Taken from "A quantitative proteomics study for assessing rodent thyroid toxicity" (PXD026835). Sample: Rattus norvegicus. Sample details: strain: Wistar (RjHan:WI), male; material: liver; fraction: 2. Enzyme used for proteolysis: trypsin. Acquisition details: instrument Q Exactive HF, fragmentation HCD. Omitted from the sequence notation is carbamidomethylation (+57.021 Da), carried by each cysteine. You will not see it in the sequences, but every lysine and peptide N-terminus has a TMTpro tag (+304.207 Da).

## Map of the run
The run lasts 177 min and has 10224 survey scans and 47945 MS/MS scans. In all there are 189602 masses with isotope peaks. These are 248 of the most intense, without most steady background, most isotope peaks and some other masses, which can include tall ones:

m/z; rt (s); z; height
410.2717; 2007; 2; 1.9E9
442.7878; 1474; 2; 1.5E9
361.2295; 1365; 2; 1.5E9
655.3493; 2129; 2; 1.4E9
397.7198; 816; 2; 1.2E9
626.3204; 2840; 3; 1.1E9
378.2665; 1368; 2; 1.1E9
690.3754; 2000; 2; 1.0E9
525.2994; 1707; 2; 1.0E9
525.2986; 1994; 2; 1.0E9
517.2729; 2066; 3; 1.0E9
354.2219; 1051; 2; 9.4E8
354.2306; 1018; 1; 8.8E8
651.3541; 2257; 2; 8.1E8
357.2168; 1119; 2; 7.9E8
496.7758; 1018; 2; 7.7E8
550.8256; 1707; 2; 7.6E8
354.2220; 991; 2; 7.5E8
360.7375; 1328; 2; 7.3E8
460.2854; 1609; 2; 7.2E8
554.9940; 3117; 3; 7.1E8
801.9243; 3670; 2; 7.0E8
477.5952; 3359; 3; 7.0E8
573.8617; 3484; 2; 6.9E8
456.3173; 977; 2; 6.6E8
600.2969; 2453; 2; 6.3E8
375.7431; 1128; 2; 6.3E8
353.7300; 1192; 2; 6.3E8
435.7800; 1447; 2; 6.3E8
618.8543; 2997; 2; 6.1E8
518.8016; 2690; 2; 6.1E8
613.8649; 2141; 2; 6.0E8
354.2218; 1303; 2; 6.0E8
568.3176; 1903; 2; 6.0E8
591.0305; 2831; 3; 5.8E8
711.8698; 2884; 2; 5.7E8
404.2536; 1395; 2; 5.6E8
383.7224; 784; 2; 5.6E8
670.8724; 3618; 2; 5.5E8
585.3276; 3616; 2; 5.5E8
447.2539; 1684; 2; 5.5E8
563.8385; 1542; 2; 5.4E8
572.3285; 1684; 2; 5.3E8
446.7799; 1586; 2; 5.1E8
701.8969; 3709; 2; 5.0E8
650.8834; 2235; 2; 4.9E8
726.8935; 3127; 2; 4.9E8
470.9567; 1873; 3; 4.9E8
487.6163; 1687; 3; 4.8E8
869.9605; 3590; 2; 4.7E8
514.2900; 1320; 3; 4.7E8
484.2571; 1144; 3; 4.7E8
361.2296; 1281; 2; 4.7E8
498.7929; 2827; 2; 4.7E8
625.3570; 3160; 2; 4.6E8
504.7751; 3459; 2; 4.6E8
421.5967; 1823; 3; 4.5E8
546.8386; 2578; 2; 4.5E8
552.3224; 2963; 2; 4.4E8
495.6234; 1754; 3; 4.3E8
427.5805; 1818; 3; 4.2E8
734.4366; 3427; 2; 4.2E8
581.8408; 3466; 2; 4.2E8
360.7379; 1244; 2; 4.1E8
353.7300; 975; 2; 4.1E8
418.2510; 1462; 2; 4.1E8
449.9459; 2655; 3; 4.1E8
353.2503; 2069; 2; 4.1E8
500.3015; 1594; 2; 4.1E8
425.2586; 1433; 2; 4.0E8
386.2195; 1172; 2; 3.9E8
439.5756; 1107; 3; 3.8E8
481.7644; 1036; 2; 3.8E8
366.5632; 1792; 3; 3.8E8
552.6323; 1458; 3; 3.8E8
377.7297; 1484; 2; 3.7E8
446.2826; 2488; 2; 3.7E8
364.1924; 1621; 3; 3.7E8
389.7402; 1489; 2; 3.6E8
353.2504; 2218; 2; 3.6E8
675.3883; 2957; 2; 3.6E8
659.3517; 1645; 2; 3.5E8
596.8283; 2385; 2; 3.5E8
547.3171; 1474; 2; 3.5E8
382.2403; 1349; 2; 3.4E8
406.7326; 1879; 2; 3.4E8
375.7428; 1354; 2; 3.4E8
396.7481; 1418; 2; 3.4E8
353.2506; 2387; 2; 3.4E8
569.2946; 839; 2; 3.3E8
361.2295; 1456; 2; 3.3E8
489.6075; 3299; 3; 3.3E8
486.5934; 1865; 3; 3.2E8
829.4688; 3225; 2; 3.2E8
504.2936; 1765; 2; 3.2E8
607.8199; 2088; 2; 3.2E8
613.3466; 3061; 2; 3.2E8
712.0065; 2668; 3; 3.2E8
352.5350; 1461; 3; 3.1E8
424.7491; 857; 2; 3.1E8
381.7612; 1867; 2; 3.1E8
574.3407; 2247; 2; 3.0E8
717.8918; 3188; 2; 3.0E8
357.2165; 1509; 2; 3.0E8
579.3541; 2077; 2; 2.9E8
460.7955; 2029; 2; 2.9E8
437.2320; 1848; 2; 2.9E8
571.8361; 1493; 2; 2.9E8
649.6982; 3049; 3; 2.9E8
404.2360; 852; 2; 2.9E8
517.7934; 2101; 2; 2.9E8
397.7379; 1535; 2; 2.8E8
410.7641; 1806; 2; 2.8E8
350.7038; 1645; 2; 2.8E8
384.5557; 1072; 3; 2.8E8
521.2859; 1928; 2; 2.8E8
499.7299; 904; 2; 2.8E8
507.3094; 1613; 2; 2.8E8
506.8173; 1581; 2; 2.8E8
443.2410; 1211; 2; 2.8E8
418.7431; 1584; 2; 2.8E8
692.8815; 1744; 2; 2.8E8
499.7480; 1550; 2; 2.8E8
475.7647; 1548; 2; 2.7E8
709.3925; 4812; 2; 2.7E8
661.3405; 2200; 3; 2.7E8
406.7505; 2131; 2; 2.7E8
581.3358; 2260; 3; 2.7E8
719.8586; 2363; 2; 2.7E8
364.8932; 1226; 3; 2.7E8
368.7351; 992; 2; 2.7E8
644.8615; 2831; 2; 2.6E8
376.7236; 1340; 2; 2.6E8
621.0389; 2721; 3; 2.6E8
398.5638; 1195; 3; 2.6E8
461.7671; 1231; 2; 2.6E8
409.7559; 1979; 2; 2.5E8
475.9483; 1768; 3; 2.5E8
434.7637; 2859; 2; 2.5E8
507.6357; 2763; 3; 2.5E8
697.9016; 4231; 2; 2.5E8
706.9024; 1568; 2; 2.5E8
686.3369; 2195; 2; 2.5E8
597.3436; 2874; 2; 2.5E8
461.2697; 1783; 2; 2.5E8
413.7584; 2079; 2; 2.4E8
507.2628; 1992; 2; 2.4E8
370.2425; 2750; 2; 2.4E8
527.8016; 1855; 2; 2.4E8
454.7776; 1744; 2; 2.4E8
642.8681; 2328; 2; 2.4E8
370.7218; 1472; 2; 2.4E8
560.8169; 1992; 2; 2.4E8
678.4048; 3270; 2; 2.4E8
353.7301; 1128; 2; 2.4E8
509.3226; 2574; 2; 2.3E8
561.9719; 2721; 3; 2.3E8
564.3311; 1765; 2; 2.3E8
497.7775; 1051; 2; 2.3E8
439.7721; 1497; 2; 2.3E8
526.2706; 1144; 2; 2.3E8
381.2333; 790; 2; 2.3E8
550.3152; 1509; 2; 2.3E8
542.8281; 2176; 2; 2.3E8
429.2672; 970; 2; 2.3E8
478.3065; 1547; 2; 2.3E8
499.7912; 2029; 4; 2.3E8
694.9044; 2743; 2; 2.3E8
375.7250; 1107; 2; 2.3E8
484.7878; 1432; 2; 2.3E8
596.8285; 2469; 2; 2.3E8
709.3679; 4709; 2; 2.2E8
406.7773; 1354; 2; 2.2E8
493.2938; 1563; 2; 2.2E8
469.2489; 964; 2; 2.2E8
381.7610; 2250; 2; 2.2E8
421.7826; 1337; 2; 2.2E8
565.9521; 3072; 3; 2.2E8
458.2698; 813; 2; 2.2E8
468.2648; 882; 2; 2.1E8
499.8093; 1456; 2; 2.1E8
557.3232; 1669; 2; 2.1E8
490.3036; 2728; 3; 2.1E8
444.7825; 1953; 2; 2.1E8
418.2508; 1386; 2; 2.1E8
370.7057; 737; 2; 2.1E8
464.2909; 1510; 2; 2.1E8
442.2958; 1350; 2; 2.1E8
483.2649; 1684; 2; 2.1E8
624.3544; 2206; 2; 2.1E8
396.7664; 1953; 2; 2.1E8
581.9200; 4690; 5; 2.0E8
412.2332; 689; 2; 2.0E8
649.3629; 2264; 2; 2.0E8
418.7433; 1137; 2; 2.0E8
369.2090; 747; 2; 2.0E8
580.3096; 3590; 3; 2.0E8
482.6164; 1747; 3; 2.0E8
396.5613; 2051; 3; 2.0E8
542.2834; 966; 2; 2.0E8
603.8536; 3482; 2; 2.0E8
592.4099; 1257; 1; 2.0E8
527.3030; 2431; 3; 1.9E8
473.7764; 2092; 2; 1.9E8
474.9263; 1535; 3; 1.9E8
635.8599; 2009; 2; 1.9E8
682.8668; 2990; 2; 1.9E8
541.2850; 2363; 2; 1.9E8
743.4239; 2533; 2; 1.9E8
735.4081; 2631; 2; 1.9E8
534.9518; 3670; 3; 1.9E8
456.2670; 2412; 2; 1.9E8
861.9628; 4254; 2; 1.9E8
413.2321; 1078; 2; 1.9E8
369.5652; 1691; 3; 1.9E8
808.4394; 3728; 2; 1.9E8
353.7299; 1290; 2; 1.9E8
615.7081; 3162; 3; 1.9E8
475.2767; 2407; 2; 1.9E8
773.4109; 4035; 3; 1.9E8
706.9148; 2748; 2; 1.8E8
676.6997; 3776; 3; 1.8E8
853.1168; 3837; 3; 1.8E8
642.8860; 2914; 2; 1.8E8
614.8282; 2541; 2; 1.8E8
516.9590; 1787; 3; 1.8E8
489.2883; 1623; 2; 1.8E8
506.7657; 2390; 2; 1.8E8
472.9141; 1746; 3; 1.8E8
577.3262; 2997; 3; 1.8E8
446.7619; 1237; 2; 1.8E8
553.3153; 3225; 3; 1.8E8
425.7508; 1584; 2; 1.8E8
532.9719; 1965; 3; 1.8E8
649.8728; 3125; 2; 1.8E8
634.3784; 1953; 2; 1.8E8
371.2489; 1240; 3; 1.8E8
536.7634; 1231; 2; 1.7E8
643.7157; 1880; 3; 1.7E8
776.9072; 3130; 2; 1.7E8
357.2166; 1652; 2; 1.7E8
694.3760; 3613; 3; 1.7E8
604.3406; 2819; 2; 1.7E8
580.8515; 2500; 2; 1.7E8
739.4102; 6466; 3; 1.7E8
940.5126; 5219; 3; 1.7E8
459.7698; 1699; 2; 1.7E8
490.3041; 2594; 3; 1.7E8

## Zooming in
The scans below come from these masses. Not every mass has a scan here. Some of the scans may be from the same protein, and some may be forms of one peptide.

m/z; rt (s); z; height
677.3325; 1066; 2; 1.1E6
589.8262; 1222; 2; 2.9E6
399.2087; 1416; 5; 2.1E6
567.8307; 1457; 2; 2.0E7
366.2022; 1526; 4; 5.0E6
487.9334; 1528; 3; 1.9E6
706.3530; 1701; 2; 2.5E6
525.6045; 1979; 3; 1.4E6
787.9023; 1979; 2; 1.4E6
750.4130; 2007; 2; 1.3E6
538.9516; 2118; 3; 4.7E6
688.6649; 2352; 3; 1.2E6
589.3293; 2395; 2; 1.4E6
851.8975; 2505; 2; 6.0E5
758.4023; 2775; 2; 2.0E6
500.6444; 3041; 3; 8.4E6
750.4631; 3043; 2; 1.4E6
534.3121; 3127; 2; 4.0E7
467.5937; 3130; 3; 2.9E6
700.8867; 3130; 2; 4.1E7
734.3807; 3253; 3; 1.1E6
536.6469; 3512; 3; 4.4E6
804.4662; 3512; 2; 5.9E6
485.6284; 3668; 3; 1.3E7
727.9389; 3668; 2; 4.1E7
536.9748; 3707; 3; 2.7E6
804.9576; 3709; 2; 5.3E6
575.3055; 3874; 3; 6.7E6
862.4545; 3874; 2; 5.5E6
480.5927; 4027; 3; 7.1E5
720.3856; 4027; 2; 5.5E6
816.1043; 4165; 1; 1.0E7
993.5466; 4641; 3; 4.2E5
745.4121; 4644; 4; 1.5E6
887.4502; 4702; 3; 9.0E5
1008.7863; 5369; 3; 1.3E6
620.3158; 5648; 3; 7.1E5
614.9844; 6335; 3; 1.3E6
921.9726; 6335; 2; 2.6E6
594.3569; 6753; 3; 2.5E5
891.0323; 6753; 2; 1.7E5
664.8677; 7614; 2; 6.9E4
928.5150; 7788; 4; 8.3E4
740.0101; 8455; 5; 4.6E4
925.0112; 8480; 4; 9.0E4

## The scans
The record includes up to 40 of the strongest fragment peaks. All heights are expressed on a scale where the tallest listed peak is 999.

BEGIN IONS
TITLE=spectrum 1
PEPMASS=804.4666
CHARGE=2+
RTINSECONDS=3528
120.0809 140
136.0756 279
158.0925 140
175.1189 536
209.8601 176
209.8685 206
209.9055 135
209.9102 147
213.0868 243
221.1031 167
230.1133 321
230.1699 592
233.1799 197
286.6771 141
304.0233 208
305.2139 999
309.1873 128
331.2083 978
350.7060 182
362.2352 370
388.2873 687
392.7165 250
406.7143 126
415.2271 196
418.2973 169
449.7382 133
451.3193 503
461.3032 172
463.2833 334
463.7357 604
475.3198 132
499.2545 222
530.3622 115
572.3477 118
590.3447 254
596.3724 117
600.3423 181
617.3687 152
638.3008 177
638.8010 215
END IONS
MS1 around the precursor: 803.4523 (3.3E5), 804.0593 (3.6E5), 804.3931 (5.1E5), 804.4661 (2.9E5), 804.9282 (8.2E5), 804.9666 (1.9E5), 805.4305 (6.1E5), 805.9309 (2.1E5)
Ions assigned:
451.3193,y1 +K
362.2352,b1 +G
475.3198,b2 +I
590.3447,b3 +D
572.3477,b3-H2O
305.2139,cleaved tag
Potential peptides:
1) GIDEGPNGLK (90%)
Protein: Glycerol-3-phosphate dehydrogenase [NAD(+)], cytoplasmic (Gpd1, O35077)

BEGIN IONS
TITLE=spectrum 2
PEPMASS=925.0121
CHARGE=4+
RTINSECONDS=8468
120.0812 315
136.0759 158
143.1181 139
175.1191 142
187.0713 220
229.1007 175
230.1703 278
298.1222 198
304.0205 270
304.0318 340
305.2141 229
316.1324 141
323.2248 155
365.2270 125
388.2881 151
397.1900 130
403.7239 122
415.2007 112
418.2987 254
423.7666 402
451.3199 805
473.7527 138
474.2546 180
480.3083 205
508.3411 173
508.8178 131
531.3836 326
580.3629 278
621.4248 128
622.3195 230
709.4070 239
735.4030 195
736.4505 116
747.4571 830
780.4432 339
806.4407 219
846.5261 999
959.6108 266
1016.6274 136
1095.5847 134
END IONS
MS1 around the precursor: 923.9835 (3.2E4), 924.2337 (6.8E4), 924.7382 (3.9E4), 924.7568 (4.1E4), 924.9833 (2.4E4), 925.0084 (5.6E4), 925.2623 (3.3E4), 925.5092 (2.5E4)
Ions assigned:
451.3199,y1 +K
580.3629,y2 +E
709.4070,y3 +E
780.4432,y4 +A
1095.5847,y7 +SEV
418.2987,b1 +L
531.3836,b2 +I
747.4571,b4 +SE
846.5261,b5 +V
959.6108,b6 +I
1016.6274,b7 +G
187.0713,int. GE
229.1007,int. PM
298.1222,int. PMS-H2O
316.1324,int. PMS
415.2007,int. PMSV
305.2141,cleaved tag
Potential peptides:
1) LISEVIGESLGIPMSVLMGANIASEVAEEK as its M+2 isotope (90%)
Protein: Glycerol-3-phosphate dehydrogenase [NAD(+)], cytoplasmic (Gpd1, O35077)

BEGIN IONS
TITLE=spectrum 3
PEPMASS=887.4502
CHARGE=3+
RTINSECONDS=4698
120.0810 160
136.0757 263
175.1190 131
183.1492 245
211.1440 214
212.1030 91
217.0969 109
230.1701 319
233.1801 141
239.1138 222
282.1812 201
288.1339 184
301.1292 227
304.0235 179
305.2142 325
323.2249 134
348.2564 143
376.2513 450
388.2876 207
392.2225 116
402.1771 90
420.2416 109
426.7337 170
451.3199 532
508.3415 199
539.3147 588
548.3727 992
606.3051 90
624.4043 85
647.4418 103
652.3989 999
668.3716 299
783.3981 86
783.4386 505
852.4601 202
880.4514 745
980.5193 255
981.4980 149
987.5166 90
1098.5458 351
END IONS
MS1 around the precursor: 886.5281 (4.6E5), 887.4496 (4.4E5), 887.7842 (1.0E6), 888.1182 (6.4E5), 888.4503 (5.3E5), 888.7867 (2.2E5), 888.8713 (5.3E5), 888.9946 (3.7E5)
Ions assigned: no ion series assigned
Potential peptides: no confident match

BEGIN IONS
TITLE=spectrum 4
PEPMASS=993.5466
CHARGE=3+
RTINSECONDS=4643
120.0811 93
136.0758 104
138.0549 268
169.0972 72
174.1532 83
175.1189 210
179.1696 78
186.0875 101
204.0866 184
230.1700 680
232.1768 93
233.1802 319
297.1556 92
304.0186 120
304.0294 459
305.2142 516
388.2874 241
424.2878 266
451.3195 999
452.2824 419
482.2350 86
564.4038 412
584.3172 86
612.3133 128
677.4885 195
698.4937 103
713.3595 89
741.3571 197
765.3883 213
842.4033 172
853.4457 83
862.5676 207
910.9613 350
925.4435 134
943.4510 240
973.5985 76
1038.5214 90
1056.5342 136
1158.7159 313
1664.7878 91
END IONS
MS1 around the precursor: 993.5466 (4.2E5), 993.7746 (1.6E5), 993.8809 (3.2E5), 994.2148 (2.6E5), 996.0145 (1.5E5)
Ions assigned:
451.3195,y1 +K
564.4038,y2 +L
677.4885,y3 +L
862.5676,y5 +GQ
1158.7159,y8 +PAQ
452.2824,b1 +F
612.3133,b2 +C
741.3571,b3 +E
842.4033,b4 +T
943.4510,b5 +T
1056.5342,b6 +I
853.4457,b9²⁺ +GCK
910.9613,b10²⁺ +D
973.5985,y6-NH3
925.4435,b5-H2O
1038.5214,b6-H2O
424.2878,a1
584.3172,a2
713.3595,a3
169.0972,int. PA
186.0875,int. QG
297.1556,int. PAQ
482.2350,int. PAQGQ
765.3883,int. GCKD
120.0811,imm. F
305.2142,cleaved tag
Potential peptides:
1) FCETTIGCKDPAQGQLLK (99%)
Protein: Glycerol-3-phosphate dehydrogenase [NAD(+)], cytoplasmic (Gpd1, O35077)

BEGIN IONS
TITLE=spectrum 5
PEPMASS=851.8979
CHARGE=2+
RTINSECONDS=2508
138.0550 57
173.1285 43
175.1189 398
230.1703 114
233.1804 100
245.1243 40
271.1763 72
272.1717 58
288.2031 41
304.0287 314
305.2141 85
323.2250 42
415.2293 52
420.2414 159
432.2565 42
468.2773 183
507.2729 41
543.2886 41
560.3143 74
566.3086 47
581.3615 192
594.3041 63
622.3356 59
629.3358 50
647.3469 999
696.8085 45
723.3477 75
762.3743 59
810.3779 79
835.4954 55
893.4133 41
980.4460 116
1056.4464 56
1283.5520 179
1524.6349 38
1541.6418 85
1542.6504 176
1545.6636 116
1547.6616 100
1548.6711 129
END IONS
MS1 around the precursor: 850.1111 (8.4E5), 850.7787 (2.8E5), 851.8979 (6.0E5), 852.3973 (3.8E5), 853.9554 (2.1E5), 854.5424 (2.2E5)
Ions assigned:
175.1189,y1 +R
288.2031,y2 +I
432.2565,y4 +GS
560.3143,y6 +GA
647.3469,y7 +S
762.3743,y8 +D
893.4133,y9 +M
980.4460,y10 +S
1283.5520,y13 +SSE
420.2414,b1 +D
507.2729,b2 +S
594.3041,b3 +S
723.3477,b4 +E
810.3779,b5 +S
1056.4464,b7 +MD
271.1763,y2-NH3
415.2293,y4-NH3
543.2886,y6-NH3
629.3358,y7-H2O
566.3086,a3
305.2141,cleaved tag
Potential peptides:
1) DSSESMDSGAGSIR (99%)
Protein: ATPase inhibitor, mitochondrial (Atp5if1, Q03344)

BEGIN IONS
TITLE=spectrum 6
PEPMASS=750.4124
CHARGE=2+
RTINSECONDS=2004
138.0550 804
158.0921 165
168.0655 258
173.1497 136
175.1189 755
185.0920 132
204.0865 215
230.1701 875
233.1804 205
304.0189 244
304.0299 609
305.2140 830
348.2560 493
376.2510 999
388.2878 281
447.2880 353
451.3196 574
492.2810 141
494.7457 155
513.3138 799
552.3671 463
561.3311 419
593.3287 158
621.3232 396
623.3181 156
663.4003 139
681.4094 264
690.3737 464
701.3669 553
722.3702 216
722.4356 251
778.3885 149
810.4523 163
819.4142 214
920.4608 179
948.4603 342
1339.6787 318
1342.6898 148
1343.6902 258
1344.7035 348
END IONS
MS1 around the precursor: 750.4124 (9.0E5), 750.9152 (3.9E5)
Ions assigned:
451.3196,y1 +K
552.3671,y2 +T
681.4094,y3 +E
810.4523,y4 +E
376.2510,b1 +A
447.2880,b2 +A
561.3311,b3 +N
690.3737,b4 +E
819.4142,b5 +E
948.4603,b6 +E
663.4003,y3-H2O
348.2560,a1
920.4608,a6
305.2140,cleaved tag
Potential peptides:
1) AANEEETK (99%)
Protein: Diaphanous-related formin 2 (Diaph2, A0A8I5ZUN2)

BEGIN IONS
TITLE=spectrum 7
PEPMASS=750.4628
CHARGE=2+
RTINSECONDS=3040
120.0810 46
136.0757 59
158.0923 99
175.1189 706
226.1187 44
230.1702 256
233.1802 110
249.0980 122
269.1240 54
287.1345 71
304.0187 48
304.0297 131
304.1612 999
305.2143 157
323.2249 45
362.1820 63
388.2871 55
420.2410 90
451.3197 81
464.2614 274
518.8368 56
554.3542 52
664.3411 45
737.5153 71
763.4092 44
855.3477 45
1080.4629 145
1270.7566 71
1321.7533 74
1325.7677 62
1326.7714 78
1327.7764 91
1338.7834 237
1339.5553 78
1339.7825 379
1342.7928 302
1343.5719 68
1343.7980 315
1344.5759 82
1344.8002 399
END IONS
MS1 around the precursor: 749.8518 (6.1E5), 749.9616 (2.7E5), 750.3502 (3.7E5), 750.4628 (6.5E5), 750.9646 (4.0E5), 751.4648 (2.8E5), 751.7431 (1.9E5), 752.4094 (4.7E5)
Ions assigned:
175.1189,y1 +R
464.2614,y4 +AFA
664.3411,y6 +AE
763.4092,y7 +V
737.5153,b1 +K
518.8368,b4²⁺ +VAE
554.3542,b5²⁺ +A
158.0923,y1-NH3
120.0810,imm. F
305.2143,cleaved tag
Potential peptides:
1) KVAEAFAR (99%)
Protein: Glycerol-3-phosphate dehydrogenase [NAD(+)], cytoplasmic (Gpd1, O35077)

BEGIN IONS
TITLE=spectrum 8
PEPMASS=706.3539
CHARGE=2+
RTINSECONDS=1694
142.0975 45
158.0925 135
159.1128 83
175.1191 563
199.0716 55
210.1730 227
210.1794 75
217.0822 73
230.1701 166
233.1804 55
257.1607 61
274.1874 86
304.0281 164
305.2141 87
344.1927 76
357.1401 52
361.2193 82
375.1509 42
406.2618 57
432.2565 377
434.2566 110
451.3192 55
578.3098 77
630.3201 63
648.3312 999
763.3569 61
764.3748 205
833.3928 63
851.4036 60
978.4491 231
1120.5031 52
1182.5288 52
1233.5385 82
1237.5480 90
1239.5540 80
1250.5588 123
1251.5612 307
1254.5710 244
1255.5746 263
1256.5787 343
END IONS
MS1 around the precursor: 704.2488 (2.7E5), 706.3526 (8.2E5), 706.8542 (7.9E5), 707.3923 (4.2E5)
Ions assigned:
175.1191,y1 +R
274.1874,y2 +V
361.2193,y3 +S
432.2565,y4 +A
648.3312,y6 +SE
763.3569,y7 +D
978.4491,y10 +GSA
434.2566,b1 +E
578.3098,b3 +GS
764.3748,b5 +AD
851.4036,b6 +S
158.0925,y1-NH3
257.1607,y2-NH3
344.1927,y3-NH3
630.3201,y6-H2O
833.3928,b6-H2O
1120.5031,b9-H2O
406.2618,a1
199.0716,int. SE-H2O
217.0822,int. SE
375.1509,int. SEAS
305.2141,cleaved tag
Potential peptides:
1) EGSADSEASVR (99%)
Protein: Cingulin (Cgn, A0ABK0LBY8)

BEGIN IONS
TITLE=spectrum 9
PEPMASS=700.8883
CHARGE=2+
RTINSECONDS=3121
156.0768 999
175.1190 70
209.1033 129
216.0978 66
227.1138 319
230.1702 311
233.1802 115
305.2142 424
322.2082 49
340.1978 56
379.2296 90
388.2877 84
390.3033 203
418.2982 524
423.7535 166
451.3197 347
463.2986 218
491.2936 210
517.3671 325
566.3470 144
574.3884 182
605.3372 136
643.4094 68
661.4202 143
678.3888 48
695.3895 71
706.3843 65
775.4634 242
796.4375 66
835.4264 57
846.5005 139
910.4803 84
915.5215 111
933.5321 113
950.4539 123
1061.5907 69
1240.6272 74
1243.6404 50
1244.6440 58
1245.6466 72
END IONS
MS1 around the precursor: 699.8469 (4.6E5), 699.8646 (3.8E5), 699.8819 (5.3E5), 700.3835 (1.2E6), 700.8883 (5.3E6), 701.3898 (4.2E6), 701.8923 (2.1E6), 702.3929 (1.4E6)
Ions assigned:
156.0768,y1 +H
227.1138,y2 +A
340.1978,y3 +L
418.2982,b1 +I
517.3671,b2 +V
574.3884,b3 +G
661.4202,b4 +S
775.4634,b5 +N
846.5005,b6 +A
933.5321,b7 +S
1061.5907,b8 +Q
209.1033,y2-H2O
643.4094,b4-H2O
915.5215,b7-H2O
390.3033,a1
216.0978,int. SQ
305.2142,cleaved tag
Potential peptides:
1) IVGSNASQLAH (90%)
Protein: Glycerol-3-phosphate dehydrogenase [NAD(+)], cytoplasmic (Gpd1, O35077)

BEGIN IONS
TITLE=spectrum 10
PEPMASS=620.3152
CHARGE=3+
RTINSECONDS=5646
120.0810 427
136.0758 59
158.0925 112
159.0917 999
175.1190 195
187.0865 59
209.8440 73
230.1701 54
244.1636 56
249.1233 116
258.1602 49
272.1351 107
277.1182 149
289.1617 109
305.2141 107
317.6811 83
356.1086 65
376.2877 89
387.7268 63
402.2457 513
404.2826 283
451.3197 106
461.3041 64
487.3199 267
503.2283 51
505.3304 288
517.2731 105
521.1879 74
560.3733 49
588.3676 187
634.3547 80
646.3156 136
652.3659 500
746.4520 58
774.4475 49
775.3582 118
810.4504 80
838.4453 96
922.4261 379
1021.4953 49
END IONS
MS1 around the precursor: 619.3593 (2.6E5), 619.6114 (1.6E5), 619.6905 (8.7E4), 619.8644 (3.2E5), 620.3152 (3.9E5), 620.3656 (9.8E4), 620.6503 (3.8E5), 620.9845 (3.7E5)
Ions assigned:
175.1190,y1 +R
289.1617,y3 +GG
402.2457,y4 +I
517.2731,y5 +D
646.3156,y6 +E
775.3582,y7 +E
922.4261,y8 +F
1021.4953,y9 +V
404.2826,b1 +V
505.3304,b2 +T
652.3659,b3 +M[Oxidation]
838.4453,b4 +W
158.0925,y1-NH3
272.1351,y3-NH3
487.3199,b2-H2O
588.3676,b3-CH4SO
634.3547,b3-H2O
774.4475,b4-CH4SO
376.2877,a1
810.4504,a4
249.1233,int. FE-CO
277.1182,int. FE
521.1879,int. FEED
120.0810,imm. F
159.0917,imm. W
305.2141,cleaved tag
Potential peptides:
1) VTM[Oxidation]WVFEEDIGGR (99%)
Protein: Glycerol-3-phosphate dehydrogenase [NAD(+)], cytoplasmic (Gpd1, O35077)

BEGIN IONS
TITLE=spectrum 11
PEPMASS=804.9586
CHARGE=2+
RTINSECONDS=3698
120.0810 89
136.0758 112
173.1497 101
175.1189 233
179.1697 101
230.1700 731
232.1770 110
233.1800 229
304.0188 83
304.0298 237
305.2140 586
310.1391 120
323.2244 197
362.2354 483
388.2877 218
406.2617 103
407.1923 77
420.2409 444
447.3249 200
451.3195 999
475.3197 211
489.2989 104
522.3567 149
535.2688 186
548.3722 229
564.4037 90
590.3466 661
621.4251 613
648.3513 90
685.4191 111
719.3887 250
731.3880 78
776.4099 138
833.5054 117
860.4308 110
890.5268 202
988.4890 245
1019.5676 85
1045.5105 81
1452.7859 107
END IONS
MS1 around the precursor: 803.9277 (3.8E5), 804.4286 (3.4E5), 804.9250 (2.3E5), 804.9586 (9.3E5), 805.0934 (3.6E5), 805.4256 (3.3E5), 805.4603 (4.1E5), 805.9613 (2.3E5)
Ions assigned:
451.3195,y1 +K
564.4037,y2 +L
621.4251,y3 +G
833.5054,y5 +PD
890.5268,y6 +G
1019.5676,y7 +E
362.2354,b1 +G
475.3197,b2 +I
590.3466,b3 +D
719.3887,b4 +E
776.4099,b5 +G
988.4890,b7 +PD
1045.5105,b8 +G
447.3249,a2
305.2140,cleaved tag
Potential peptides:
1) GIDEGPDGLK (99%)
Protein: Glycerol-3-phosphate dehydrogenase [NAD(+)], cytoplasmic (Gpd1, O35077) (or a close relative)

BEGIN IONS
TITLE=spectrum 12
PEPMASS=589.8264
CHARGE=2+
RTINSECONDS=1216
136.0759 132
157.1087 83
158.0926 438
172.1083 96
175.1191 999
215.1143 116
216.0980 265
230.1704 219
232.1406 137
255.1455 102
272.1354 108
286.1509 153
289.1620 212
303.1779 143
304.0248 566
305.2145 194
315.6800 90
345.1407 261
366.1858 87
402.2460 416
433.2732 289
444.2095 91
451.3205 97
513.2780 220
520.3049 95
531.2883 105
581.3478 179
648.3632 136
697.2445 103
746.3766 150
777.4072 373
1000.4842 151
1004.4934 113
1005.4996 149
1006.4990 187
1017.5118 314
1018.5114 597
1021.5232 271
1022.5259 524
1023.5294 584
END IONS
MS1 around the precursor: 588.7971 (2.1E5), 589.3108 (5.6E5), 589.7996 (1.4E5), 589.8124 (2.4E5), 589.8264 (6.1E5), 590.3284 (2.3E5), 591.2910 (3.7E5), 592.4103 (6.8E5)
Ions assigned:
175.1191,y1 +R
232.1406,y2 +G
303.1779,y3 +A
402.2460,y4 +V
531.2883,y5 +E
746.3766,y7 +SQ
433.2732,b1 +Q
520.3049,b2 +S
648.3632,b3 +Q
777.4072,b4 +E
157.1087,y1-H2O
158.0926,y1-NH3
215.1143,y2-NH3
286.1509,y3-NH3
513.2780,y5-H2O
345.1407,int. SQE
444.2095,int. SQEV
305.2145,cleaved tag
Potential peptides:
1) QSQEVAGR (99%)
Protein: Cingulin (Cgn, A0ABK0LBY8)

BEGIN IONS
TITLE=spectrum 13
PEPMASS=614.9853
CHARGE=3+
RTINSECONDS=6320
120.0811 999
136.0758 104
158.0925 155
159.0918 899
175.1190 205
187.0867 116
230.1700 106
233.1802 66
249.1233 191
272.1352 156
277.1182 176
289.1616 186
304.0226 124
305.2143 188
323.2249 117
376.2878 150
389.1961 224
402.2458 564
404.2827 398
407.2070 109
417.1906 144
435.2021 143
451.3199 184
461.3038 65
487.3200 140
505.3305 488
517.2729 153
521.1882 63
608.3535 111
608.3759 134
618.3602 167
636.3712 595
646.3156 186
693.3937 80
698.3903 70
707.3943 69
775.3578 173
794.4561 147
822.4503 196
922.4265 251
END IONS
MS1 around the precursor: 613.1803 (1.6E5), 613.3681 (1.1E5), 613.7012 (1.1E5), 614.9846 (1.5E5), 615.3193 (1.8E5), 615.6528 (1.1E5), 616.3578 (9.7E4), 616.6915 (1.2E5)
Against scan 10, this peptide measures about 15.99 Da lighter. The peaks in common include scan 10's b2, y1, y3, y4, y5, y6, y7 and y8. Moved by the same mass: that scan's b3 to 636.3712, b4 to 822.4503.
Ions assigned:
175.1190,y1 +R
289.1616,y3 +GG
402.2458,y4 +I
517.2729,y5 +D
646.3156,y6 +E
775.3578,y7 +E
922.4265,y8 +F
404.2827,b1 +V
505.3305,b2 +T
636.3712,b3 +M
822.4503,b4 +W
158.0925,y1-NH3
272.1352,y3-NH3
487.3200,b2-H2O
618.3602,b3-H2O
376.2878,a1
608.3759,a3
794.4561,a4
249.1233,int. FE-CO
277.1182,int. FE
521.1882,int. FEED
120.0811,imm. F
159.0918,imm. W
305.2143,cleaved tag
Potential peptides:
1) VTMWVFEEDIGGR (99%)
Protein: Glycerol-3-phosphate dehydrogenase [NAD(+)], cytoplasmic (Gpd1, O35077)

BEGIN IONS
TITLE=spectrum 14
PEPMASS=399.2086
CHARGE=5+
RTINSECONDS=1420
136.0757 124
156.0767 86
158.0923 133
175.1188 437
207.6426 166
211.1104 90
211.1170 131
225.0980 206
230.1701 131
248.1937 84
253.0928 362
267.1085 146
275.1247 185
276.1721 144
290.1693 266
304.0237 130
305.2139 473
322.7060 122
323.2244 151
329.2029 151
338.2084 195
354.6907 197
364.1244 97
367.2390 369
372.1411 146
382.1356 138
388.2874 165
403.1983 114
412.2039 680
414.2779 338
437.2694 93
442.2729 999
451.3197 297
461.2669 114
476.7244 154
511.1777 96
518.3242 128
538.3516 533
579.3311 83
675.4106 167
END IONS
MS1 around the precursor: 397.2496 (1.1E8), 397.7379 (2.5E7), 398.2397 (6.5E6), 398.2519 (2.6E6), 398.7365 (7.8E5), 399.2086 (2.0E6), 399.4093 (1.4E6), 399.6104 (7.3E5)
Ions assigned:
451.3197,y1 +K
538.3516,y2 +S
675.4106,y3 +H
338.2084,y3²⁺
442.2729,b1 +H
579.3311,b2 +H
290.1693,b2²⁺
354.6907,b3²⁺ +E
412.2039,b4²⁺ +D
476.7244,b5²⁺ +E
329.2029,y3-H2O²⁺
403.1983,b4-H2O²⁺
414.2779,a1
225.0980,int. HS
253.0928,int. DH
267.1085,int. HE
275.1247,int. HH
364.1244,int. HED-H2O
382.1356,int. HED
511.1777,int. HEDE
305.2139,cleaved tag
Potential peptides:
1) HHEDEIDHHSK (99%)
Protein: ATPase inhibitor, mitochondrial (Atp5if1, Q03344)

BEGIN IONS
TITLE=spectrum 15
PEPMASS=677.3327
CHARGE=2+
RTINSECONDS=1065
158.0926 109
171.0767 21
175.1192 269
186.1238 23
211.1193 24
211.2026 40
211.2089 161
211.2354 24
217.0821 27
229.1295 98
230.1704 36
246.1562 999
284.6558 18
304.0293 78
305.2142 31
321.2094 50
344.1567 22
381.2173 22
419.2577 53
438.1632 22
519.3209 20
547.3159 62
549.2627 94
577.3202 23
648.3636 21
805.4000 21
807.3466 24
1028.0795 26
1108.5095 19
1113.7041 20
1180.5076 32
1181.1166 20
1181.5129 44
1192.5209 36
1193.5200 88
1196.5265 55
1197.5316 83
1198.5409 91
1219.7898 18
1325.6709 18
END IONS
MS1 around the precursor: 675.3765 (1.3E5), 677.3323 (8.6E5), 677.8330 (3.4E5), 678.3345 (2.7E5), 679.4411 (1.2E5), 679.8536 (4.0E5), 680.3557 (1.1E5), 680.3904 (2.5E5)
Ions assigned:
175.1192,y1 +R
246.1562,y2 +A
549.2627,y5 +STD
807.3466,y7 +EE
419.2577,b1 +N
547.3159,b2 +Q
805.4000,b4 +EE
1108.5095,b7 +STD
158.0926,y1-NH3
229.1295,y2-NH3
344.1567,y3-NH3
519.3209,a2
648.3636,a3
217.0821,int. ES
305.2142,cleaved tag
Potential peptides:
1) NQEESTDAR (99%)
Protein: Protein flightless-1 homolog (Flii, Q5RKI5)

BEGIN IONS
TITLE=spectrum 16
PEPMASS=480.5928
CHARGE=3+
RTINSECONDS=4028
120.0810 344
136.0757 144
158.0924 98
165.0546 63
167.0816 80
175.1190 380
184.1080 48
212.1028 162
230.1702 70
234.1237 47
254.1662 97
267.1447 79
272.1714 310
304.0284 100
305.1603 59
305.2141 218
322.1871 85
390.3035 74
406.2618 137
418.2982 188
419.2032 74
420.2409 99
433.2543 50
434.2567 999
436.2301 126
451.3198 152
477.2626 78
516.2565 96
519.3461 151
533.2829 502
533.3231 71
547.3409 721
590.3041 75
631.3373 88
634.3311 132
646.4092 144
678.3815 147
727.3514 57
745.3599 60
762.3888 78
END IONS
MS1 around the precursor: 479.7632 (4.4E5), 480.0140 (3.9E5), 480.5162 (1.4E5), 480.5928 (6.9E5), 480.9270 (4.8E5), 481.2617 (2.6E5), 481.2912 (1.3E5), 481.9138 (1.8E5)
Ions assigned:
175.1190,y1 +R
322.1871,y2 +F
436.2301,y3 +N
533.2829,y4 +P
267.1447,y4²⁺
634.3311,y5 +T
762.3888,y6 +Q
434.2567,b1 +E
547.3409,b2 +L
678.3815,b3 +M
158.0924,y1-NH3
305.1603,y2-NH3
419.2032,y3-NH3
516.2565,y4-NH3
745.3599,y6-NH3
406.2618,a1
519.3461,a2
184.1080,int. PN-CO
212.1028,int. PN
120.0810,imm. F
305.2141,cleaved tag
Potential peptides:
1) ELMQTPNFR (99%)
Protein: Glycerol-3-phosphate dehydrogenase [NAD(+)], cytoplasmic (Gpd1, O35077)

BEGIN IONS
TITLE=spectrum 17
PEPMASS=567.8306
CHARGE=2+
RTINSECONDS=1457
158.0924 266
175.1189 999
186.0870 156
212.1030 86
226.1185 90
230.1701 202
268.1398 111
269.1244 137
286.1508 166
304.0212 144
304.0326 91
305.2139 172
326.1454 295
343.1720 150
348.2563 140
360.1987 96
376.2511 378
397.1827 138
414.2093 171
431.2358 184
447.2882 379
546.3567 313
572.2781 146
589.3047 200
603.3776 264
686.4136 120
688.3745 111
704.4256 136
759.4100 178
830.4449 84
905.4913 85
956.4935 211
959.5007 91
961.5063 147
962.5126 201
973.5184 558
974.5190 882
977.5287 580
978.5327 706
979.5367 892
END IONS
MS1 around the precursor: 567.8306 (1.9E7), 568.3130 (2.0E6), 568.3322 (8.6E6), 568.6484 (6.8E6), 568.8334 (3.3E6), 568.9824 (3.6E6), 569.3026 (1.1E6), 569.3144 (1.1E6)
Ions assigned: no ion series assigned
Potential peptides: none found

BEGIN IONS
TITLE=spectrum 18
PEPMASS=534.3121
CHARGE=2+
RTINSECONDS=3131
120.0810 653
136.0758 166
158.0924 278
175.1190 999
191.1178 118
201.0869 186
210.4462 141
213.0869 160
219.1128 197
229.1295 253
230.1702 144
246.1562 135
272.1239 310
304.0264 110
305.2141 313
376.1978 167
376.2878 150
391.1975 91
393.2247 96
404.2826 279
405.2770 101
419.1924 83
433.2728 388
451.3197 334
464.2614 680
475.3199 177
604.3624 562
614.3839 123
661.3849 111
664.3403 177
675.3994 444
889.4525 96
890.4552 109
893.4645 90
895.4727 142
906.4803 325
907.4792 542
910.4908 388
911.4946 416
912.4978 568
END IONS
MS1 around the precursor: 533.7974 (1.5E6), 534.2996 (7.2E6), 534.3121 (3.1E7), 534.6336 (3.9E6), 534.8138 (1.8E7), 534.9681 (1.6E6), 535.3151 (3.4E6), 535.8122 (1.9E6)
Relative to scan 7, the neutral mass is about 432.30 Da lighter. Shared peaks include that scan's y1, y4 and y6.
Ions assigned:
175.1190,y1 +R
246.1562,y2 +A
393.2247,y3 +F
464.2614,y4 +A
664.3403,y6 +AE
404.2826,b1 +V
475.3199,b2 +A
604.3624,b3 +E
675.3994,b4 +A
158.0924,y1-NH3
229.1295,y2-NH3
376.1978,y3-NH3
376.2878,a1
191.1178,int. AF-CO
201.0869,int. AE
219.1128,int. AF
272.1239,int. AEA
419.1924,int. AEAF
120.0810,imm. F
305.2141,cleaved tag
Potential peptides:
1) VAEAFAR (99%)
Protein: Glycerol-3-phosphate dehydrogenase [NAD(+)], cytoplasmic (Gpd1, O35077)

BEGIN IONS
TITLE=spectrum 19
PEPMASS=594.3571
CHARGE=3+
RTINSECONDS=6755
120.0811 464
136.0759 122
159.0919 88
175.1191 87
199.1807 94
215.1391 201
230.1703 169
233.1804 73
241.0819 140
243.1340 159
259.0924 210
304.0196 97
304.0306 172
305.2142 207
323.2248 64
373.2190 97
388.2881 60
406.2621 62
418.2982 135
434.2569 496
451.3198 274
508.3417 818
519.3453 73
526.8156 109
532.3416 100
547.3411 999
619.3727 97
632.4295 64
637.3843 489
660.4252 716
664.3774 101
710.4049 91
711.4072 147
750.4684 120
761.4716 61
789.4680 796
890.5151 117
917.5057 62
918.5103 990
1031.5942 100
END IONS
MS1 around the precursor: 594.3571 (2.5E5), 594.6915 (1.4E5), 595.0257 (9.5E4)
Ions assigned:
451.3198,y1 +K
508.3417,y2 +G
637.3843,y3 +E
750.4684,y4 +L
434.2569,b1 +E
547.3411,b2 +L
660.4252,b3 +L
789.4680,b4 +E
918.5103,b5 +E
1031.5942,b6 +L
619.3727,y3-H2O
406.2621,a1
519.3453,a2
632.4295,a3
761.4716,a4
890.5151,a5
215.1391,int. LE-CO
241.0819,int. EE-H2O
243.1340,int. LE
259.0924,int. EE
305.2142,cleaved tag
Potential peptides:
1) ELLEELLEGK (99%)
Protein: Cingulin (Cgn, A0ABK0LBY8)

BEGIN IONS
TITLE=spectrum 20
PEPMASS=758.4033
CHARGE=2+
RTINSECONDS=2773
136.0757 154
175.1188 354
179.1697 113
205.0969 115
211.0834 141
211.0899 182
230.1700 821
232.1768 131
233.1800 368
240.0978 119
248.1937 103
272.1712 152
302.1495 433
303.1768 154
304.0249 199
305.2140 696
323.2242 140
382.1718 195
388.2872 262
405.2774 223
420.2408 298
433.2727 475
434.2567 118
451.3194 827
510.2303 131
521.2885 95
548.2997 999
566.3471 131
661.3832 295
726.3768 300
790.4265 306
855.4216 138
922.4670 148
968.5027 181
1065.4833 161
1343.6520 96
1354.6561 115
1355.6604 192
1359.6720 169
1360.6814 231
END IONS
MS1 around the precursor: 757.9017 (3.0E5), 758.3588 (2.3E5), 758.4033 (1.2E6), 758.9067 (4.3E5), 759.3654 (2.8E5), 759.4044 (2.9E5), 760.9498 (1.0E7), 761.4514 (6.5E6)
Ions assigned:
451.3194,y1 +K
566.3471,y2 +D
726.3768,y3 +C
855.4216,y4 +E
968.5027,y5 +L
433.2727,b1 +Q
548.2997,b2 +D
661.3832,b3 +L
790.4265,b4 +E
1065.4833,b6 +CD
405.2774,a1
305.2140,cleaved tag
Potential peptides:
1) QDLECDK (99%)
Protein: Cingulin (Cgn, A0ABK0LBY8)

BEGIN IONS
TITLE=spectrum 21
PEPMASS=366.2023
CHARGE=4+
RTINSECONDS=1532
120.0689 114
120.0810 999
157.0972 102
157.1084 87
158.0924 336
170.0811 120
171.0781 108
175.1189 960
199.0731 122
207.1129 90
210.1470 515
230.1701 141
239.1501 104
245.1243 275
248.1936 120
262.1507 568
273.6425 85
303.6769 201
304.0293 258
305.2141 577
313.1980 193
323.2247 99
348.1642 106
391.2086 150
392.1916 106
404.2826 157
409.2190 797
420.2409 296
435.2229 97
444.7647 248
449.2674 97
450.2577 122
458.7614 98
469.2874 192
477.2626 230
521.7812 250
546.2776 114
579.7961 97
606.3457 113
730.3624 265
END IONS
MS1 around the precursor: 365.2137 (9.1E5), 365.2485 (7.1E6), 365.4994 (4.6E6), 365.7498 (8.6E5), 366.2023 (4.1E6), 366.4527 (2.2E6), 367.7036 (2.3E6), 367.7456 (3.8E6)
Ions assigned:
175.1189,y1 +R
262.1507,y2 +S
409.2190,y3 +F
546.2776,y4 +H
273.6425,y4²⁺
730.3624,y6 +PS
521.7812,y9²⁺ +GVR
420.2409,b1 +N[Deamidated]
477.2626,b2 +G
458.7614,b6²⁺
157.1084,y1-H2O
158.0924,y1-NH3
245.1243,y2-NH3
391.2086,y3-H2O
392.1916,y3-NH3
435.2229,y7-NH3²⁺
449.2674,a2
157.0972,int. GV
313.1980,int. GVR
120.0810,imm. F
305.2141,cleaved tag
Potential peptides:
1) N[Deamidated]GVRPSHFSR (99%)
Protein: Small ribosomal subunit protein eS19 (Rps19, P17074)

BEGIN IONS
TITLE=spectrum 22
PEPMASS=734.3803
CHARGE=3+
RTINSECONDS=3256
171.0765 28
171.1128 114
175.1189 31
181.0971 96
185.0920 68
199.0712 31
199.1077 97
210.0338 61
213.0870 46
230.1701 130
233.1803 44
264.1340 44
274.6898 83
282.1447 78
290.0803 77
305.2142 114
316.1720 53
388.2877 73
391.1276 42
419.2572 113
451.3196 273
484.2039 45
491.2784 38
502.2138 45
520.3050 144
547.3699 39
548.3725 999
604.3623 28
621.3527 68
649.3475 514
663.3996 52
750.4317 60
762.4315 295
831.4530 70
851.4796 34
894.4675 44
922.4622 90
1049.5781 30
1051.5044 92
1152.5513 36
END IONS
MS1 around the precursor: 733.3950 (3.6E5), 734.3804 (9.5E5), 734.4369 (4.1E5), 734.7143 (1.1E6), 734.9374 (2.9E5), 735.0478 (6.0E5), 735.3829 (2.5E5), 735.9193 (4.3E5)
Ions assigned:
451.3196,y1 +K
548.3725,y2 +P
274.6898,y2²⁺
663.3996,y3 +D
750.4317,y4 +S
851.4796,y5 +T
1049.5781,y7 +PT
419.2572,b1 +N
520.3050,b2 +T
649.3475,b3 +E
762.4315,b4 +L
922.4622,b5 +C
1051.5044,b6 +E
1152.5513,b7 +T
621.3527,a3
894.4675,a5
171.1128,int. TP-CO
181.0971,int. TP-H2O
185.0920,int. DP-CO
199.1077,int. TP
213.0870,int. DP
290.0803,int. CE
391.1276,int. CET
502.2138,int. PTTSD
305.2142,cleaved tag
Potential peptides:
1) NTELCETPTTSDPK (99%)
Protein: UBX domain-containing protein 4 (Ubxn4, Q5HZY0)

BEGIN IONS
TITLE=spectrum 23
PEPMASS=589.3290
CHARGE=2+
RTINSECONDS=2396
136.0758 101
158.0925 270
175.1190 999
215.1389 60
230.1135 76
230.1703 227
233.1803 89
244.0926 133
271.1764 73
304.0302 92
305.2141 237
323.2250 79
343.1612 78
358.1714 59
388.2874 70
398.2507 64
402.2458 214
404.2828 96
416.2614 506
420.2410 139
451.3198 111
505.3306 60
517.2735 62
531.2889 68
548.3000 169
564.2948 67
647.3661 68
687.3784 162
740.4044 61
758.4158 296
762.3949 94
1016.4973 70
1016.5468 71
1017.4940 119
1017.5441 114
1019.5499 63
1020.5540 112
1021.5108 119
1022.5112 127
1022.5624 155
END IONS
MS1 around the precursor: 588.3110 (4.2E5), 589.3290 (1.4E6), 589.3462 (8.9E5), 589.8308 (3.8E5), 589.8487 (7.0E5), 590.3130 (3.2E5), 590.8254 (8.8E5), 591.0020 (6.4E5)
Ions assigned:
175.1190,y1 +R
416.2614,y3 +QL
531.2889,y4 +D
758.4158,y6 +QV
420.2410,b1 +D
548.3000,b2 +Q
647.3661,b3 +V
762.3949,b4 +D
158.0925,y1-NH3
271.1764,y2-NH3
398.2507,y3-H2O
740.4044,y6-H2O
244.0926,int. DQ
343.1612,int. QVD
305.2141,cleaved tag
Potential peptides:
1) DQVDQLR (95%)
Protein: Cingulin (Cgn, A0ABK0LBY8)

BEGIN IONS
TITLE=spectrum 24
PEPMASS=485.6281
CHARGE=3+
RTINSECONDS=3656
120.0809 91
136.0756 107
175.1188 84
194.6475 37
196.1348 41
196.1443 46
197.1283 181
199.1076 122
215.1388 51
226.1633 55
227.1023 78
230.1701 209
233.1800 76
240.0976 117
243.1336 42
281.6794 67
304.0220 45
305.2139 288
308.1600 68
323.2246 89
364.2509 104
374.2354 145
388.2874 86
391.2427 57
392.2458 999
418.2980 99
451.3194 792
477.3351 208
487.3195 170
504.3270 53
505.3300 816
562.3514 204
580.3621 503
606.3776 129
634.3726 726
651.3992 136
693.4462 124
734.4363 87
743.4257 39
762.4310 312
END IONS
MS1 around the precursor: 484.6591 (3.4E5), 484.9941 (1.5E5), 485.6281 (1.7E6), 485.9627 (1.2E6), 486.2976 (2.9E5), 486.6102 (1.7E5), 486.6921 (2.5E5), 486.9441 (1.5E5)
Ions assigned:
451.3194,y1 +K
226.1633,y1²⁺
580.3621,y2 +E
693.4462,y3 +L
392.2458,b1 +S
505.3300,b2 +I
634.3726,b3 +E
762.4310,b4 +Q
562.3514,y2-H2O
281.6794,y2-H2O²⁺
487.3195,b2-H2O
364.2509,a1
477.3351,a2
606.3776,a3
734.4363,a4
215.1388,int. IE-CO
243.1336,int. IE
305.2139,cleaved tag
Potential peptides:
1) SIEQLEK (99%)
Protein: Glycerol-3-phosphate dehydrogenase [NAD(+)], cytoplasmic (Gpd1, O35077)

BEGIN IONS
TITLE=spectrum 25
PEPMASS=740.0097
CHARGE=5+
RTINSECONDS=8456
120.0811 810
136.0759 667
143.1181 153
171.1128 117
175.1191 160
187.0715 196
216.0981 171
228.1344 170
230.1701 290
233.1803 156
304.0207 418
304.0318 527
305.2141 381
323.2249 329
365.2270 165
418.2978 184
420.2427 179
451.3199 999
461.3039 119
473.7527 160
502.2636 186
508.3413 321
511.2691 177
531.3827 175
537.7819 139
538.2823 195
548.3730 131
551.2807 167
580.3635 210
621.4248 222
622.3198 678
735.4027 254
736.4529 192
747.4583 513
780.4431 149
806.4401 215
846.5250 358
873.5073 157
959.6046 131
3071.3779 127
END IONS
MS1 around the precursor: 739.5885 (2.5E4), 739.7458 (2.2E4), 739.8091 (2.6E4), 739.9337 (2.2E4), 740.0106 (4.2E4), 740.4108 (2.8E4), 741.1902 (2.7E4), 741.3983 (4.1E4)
Ions assigned:
451.3199,y1 +K
580.3635,y2 +E
780.4431,y4 +AE
418.2978,b1 +L
531.3827,b2 +I
747.4583,b4 +SE
846.5250,b5 +V
959.6046,b6 +I
305.2141,cleaved tag
Potential peptides:
1) LISEVIGESLGIPMSVLMGANIASEVAEEK as its M+1 isotope (90%)
Protein: Glycerol-3-phosphate dehydrogenase [NAD(+)], cytoplasmic (Gpd1, O35077)

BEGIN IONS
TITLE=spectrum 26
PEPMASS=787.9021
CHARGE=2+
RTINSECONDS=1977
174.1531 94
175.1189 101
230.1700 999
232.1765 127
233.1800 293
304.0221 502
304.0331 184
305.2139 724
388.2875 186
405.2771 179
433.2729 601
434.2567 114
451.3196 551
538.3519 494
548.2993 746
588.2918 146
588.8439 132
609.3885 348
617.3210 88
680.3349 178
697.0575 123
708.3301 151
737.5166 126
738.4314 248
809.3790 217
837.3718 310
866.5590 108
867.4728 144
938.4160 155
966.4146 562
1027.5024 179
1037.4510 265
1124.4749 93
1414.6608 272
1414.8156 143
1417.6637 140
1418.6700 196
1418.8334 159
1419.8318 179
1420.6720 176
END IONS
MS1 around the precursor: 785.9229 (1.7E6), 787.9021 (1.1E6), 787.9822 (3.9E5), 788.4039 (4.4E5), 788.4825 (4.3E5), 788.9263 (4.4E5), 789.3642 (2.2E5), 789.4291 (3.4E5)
Ions assigned:
451.3196,y1 +K
538.3519,y2 +S
609.3885,y3 +A
738.4314,y4 +E
867.4728,y5 +E
1027.5024,y6 +C
433.2729,b1 +Q
548.2993,b2 +D
708.3301,b3 +C
837.3718,b4 +E
966.4146,b5 +E
1037.4510,b6 +A
1124.4749,b7 +S
405.2771,a1
680.3349,a3
809.3790,a4
938.4160,a5
305.2139,cleaved tag
Potential peptides:
1) QDCEEASK (99%)
Protein: Cingulin (Cgn, A0ABK0LBY8)

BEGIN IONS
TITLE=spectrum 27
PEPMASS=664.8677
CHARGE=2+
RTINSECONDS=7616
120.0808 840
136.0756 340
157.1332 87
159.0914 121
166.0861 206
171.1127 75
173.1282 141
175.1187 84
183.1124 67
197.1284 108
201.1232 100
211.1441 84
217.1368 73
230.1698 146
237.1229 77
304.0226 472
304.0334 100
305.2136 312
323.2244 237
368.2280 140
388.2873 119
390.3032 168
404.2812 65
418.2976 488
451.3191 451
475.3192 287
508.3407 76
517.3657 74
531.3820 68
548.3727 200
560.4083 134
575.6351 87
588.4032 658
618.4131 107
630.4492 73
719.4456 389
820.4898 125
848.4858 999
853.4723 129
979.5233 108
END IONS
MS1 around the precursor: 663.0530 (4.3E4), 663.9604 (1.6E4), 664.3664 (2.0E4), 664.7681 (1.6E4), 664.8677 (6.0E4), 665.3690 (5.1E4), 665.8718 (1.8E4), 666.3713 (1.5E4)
Ions assigned:
166.0861,y1 +F
237.1229,y2 +A
418.2976,b1 +L
475.3192,b2 +G
588.4032,b3 +L
719.4456,b4 +M
848.4858,b5 +E
979.5233,b6 +M
390.3032,a1
560.4083,a3
820.4898,a5
171.1127,int. GL
120.0808,imm. F
305.2136,cleaved tag
Potential peptides:
1) LGLMEMIAF (99%)
Protein: Glycerol-3-phosphate dehydrogenase [NAD(+)], cytoplasmic (Gpd1, O35077)

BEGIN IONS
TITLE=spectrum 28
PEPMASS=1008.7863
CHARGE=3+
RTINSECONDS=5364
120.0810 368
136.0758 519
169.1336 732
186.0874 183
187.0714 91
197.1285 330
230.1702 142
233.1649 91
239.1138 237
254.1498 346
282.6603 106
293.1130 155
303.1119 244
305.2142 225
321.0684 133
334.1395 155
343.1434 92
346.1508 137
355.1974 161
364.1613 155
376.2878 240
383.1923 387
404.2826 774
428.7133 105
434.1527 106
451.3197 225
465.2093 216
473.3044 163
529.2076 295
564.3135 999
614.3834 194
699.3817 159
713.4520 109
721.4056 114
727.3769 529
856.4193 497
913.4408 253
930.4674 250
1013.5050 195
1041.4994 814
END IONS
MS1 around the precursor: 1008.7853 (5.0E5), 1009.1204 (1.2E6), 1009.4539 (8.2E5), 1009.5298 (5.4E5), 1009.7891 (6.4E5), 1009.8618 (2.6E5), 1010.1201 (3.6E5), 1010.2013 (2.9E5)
Ions assigned:
303.1119,y2 +HM[Oxidation]
529.2076,y4 +PE
404.2826,b1 +V
564.3135,b2 +C
727.3769,b3 +Y
856.4193,b4 +E
913.4408,b5 +G
1041.4994,b6 +Q
239.1138,y2-CH4SO
465.2093,y4-CH4SO
376.2878,a1
699.3817,a3
1013.5050,a6
169.1336,int. PV-CO
186.0874,int. GQ
187.0714,int. EG
197.1285,int. PV
254.1498,int. PVG
293.1130,int. YE
321.0684,int. CC
334.1395,int. GEF
346.1508,int. HPE-H2O
364.1613,int. HPE
383.1923,int. PVGE
434.1527,int. ICC
120.0810,imm. F
136.0758,imm. Y
305.2142,cleaved tag
Potential peptides:
1) VCYEGQPVGEFICCLQNHPEHM[Oxidation] (80%)
2) VCYEGQPVGEFICCLQNHPEH[Oxidation]M (5%)
Localization is not certain.
Protein: Glycerol-3-phosphate dehydrogenase [NAD(+)], cytoplasmic (Gpd1, O35077)

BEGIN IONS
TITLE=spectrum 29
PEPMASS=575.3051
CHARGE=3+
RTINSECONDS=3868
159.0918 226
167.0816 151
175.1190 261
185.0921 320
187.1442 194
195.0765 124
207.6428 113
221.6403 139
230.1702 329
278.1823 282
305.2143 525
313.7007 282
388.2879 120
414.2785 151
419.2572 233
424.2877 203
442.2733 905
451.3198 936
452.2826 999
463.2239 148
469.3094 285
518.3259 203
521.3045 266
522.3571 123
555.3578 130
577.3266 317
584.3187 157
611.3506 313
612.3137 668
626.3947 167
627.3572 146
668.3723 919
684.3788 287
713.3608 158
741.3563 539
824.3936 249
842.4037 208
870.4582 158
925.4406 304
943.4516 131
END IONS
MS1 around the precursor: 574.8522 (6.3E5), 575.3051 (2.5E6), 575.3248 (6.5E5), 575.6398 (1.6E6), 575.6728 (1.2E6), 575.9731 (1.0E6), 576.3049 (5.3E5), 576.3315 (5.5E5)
Compared with scan 4, this peptide measures about 1254.72 Da lighter. The peaks in common include that scan's b1, b2, b3, b4, b5 and y1.
Ions assigned:
451.3198,y1 +K
611.3506,y2 +C
668.3723,y3 +G
452.2826,b1 +F
612.3137,b2 +C
741.3563,b3 +E
842.4037,b4 +T
943.4516,b5 +T
824.3936,b4-H2O
925.4406,b5-H2O
424.2877,a1
584.3187,a2
713.3608,a3
305.2143,cleaved tag
Potential peptides:
1) FCETTIGCK (99%)
Protein: Glycerol-3-phosphate dehydrogenase [NAD(+)], cytoplasmic (Gpd1, O35077)

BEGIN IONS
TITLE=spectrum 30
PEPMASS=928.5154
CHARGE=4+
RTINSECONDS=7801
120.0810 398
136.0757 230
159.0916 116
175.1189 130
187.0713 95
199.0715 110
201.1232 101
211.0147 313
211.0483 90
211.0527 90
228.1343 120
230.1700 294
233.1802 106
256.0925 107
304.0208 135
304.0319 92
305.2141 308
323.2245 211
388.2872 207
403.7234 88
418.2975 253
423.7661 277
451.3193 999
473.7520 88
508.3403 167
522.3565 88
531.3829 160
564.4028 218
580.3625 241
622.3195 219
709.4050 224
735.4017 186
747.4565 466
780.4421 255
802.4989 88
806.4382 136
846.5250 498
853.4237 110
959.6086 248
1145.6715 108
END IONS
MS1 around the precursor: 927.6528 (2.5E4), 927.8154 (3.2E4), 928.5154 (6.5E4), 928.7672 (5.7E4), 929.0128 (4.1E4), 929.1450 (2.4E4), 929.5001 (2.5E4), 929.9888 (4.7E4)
Ions assigned:
451.3193,y1 +K
580.3625,y2 +E
709.4050,y3 +E
780.4421,y4 +A
418.2975,b1 +L
531.3829,b2 +I
747.4565,b4 +SE
846.5250,b5 +V
959.6086,b6 +I
1145.6715,b8 +GE
187.0713,int. GE
201.1232,int. IS
228.1343,int. NI
305.2141,cleaved tag
Potential peptides:
1) LISEVIGESLGIPMSVLM[Oxidation]GANIASEVAEEK (45%)
2) LISEVIGESLGIPM[Oxidation]SVLMGANIASEVAEEK (45%)
Localization is not certain.
Protein: Glycerol-3-phosphate dehydrogenase [NAD(+)], cytoplasmic (Gpd1, O35077)

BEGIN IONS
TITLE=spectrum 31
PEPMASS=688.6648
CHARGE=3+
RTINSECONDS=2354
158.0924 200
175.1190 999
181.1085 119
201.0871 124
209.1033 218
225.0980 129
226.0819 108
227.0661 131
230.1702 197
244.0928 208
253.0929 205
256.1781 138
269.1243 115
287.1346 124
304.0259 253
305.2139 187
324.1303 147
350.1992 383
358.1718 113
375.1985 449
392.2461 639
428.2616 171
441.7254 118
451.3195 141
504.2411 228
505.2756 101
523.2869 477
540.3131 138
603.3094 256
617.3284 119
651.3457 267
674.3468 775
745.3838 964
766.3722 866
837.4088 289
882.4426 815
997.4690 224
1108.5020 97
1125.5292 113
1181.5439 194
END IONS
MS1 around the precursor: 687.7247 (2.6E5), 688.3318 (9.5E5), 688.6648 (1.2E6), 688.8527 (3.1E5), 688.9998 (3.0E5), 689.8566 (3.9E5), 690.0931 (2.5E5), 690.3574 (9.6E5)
Ions assigned:
175.1190,y1 +R
375.1985,y3 +AE
504.2411,y4 +E
603.3094,y5 +V
674.3468,y6 +A
745.3838,y7 +A
882.4426,y8 +H
441.7254,y8²⁺
997.4690,y9 +D
1125.5292,y10 +Q
392.2461,b1 +S
523.2869,b2 +M
651.3457,b3 +Q
766.3722,b4 +D
837.4088,b5 +A
1181.5439,b8 +TQD
158.0924,y1-NH3
287.1346,y2-NH3
358.1718,y3-NH3
1108.5020,y10-NH3
505.2756,b2-H2O
181.1085,int. HA-CO
201.0871,int. EA
209.1033,int. HA
225.0980,int. DH-CO
244.0928,int. QD
253.0929,int. DH
324.1303,int. DHA
305.2139,cleaved tag
Potential peptides:
1) SMQDATQDHAAVEAER as its M+1 isotope (99%)
Protein: Cingulin (Cgn, A0ABK0LBY8)

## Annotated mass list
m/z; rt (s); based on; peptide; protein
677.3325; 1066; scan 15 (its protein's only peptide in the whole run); NQEESTDAR; Flii (rests on one peptide)
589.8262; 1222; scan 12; QSQEVAGR; Cgn
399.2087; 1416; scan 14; HHEDEIDHHSK; Atp5if1
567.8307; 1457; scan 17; unlabelled; -
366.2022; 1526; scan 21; N[Deamidated]GVRPSHFSR; Rps19
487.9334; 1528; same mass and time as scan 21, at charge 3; N[Deamidated]GVRPSHFSR; Rps19
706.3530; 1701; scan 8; EGSADSEASVR; Cgn
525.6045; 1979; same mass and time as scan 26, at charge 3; QDCEEASK; Cgn
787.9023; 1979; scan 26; QDCEEASK; Cgn
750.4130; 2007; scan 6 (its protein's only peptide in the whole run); AANEEETK; Diaph2 (rests on one peptide)
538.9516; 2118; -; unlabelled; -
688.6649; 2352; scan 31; SMQDATQDHAAVEAER as its M+1 isotope; Cgn
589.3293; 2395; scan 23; DQVDQLR; Cgn
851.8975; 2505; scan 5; DSSESMDSGAGSIR; Atp5if1
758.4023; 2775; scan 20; QDLECDK; Cgn
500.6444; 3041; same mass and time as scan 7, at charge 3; KVAEAFAR; Gpd1
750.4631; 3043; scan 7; KVAEAFAR; Gpd1
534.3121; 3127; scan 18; VAEAFAR; Gpd1
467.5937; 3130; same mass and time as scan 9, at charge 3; IVGSNASQLAH; Gpd1
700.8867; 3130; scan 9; IVGSNASQLAH; Gpd1
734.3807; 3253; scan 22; NTELCETPTTSDPK; Ubxn4
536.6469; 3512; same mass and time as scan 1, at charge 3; GIDEGPNGLK; Gpd1
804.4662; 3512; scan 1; GIDEGPNGLK; Gpd1
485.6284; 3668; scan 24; SIEQLEK; Gpd1
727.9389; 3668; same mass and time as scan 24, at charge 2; SIEQLEK; Gpd1
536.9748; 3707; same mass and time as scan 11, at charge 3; GIDEGPDGLK; Gpd1 (or a close relative)
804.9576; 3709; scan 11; GIDEGPDGLK; Gpd1 (or a close relative)
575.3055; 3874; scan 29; FCETTIGCK; Gpd1
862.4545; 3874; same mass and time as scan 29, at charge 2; FCETTIGCK; Gpd1
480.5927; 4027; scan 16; ELMQTPNFR; Gpd1
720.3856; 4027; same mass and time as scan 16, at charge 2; ELMQTPNFR; Gpd1
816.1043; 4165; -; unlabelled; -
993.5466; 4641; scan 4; FCETTIGCKDPAQGQLLK; Gpd1
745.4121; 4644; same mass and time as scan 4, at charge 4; FCETTIGCKDPAQGQLLK; Gpd1
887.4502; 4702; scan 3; unlabelled; -
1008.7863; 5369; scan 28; VCYEGQPVGEFICCLQNHPEHM[Oxidation] (site uncertain); Gpd1
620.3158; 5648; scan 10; VTM[Oxidation]WVFEEDIGGR; Gpd1
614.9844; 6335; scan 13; VTMWVFEEDIGGR; Gpd1
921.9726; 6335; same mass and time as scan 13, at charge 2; VTMWVFEEDIGGR; Gpd1
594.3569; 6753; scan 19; ELLEELLEGK; Cgn
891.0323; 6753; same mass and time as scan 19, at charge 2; ELLEELLEGK; Cgn
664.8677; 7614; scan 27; LGLMEMIAF; Gpd1
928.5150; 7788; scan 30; LISEVIGESLGIPMSVLM[Oxidation]GANIASEVAEEK (site uncertain); Gpd1
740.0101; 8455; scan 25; LISEVIGESLGIPMSVLMGANIASEVAEEK as its M+1 isotope; Gpd1
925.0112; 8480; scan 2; LISEVIGESLGIPMSVLMGANIASEVAEEK as its M+2 isotope; Gpd1

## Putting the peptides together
- Scans 1, 2, 4, 7, 9, 10, 11, 13, 16, 18, 24, 25, 27, 28, 29 and 30: 13 peptides of Glycerol-3-phosphate dehydrogenase [NAD(+)], cytoplasmic (Gpd1, O35077). These scans cover residues 21-31, 36-48, 121-187, 230-238, 272-279, 283-289 and 328-349 of its 349 residues. 1 of the peptides could also come from a close relative.
- Scans 5 and 14: 2 peptides of ATPase inhibitor, mitochondrial (Atp5if1, Q03344). These scans cover residues 28-41 and 73-83 of its 107 residues.
- Scans 8, 12, 19, 20, 23, 26 and 31: 7 peptides of Cingulin (Cgn, A0ABK0LBY8). These scans cover residues 318-328, 484-493, 542-557, 659-666, 705-712, 1007-1013 and 1024-1030 of its 1213 residues.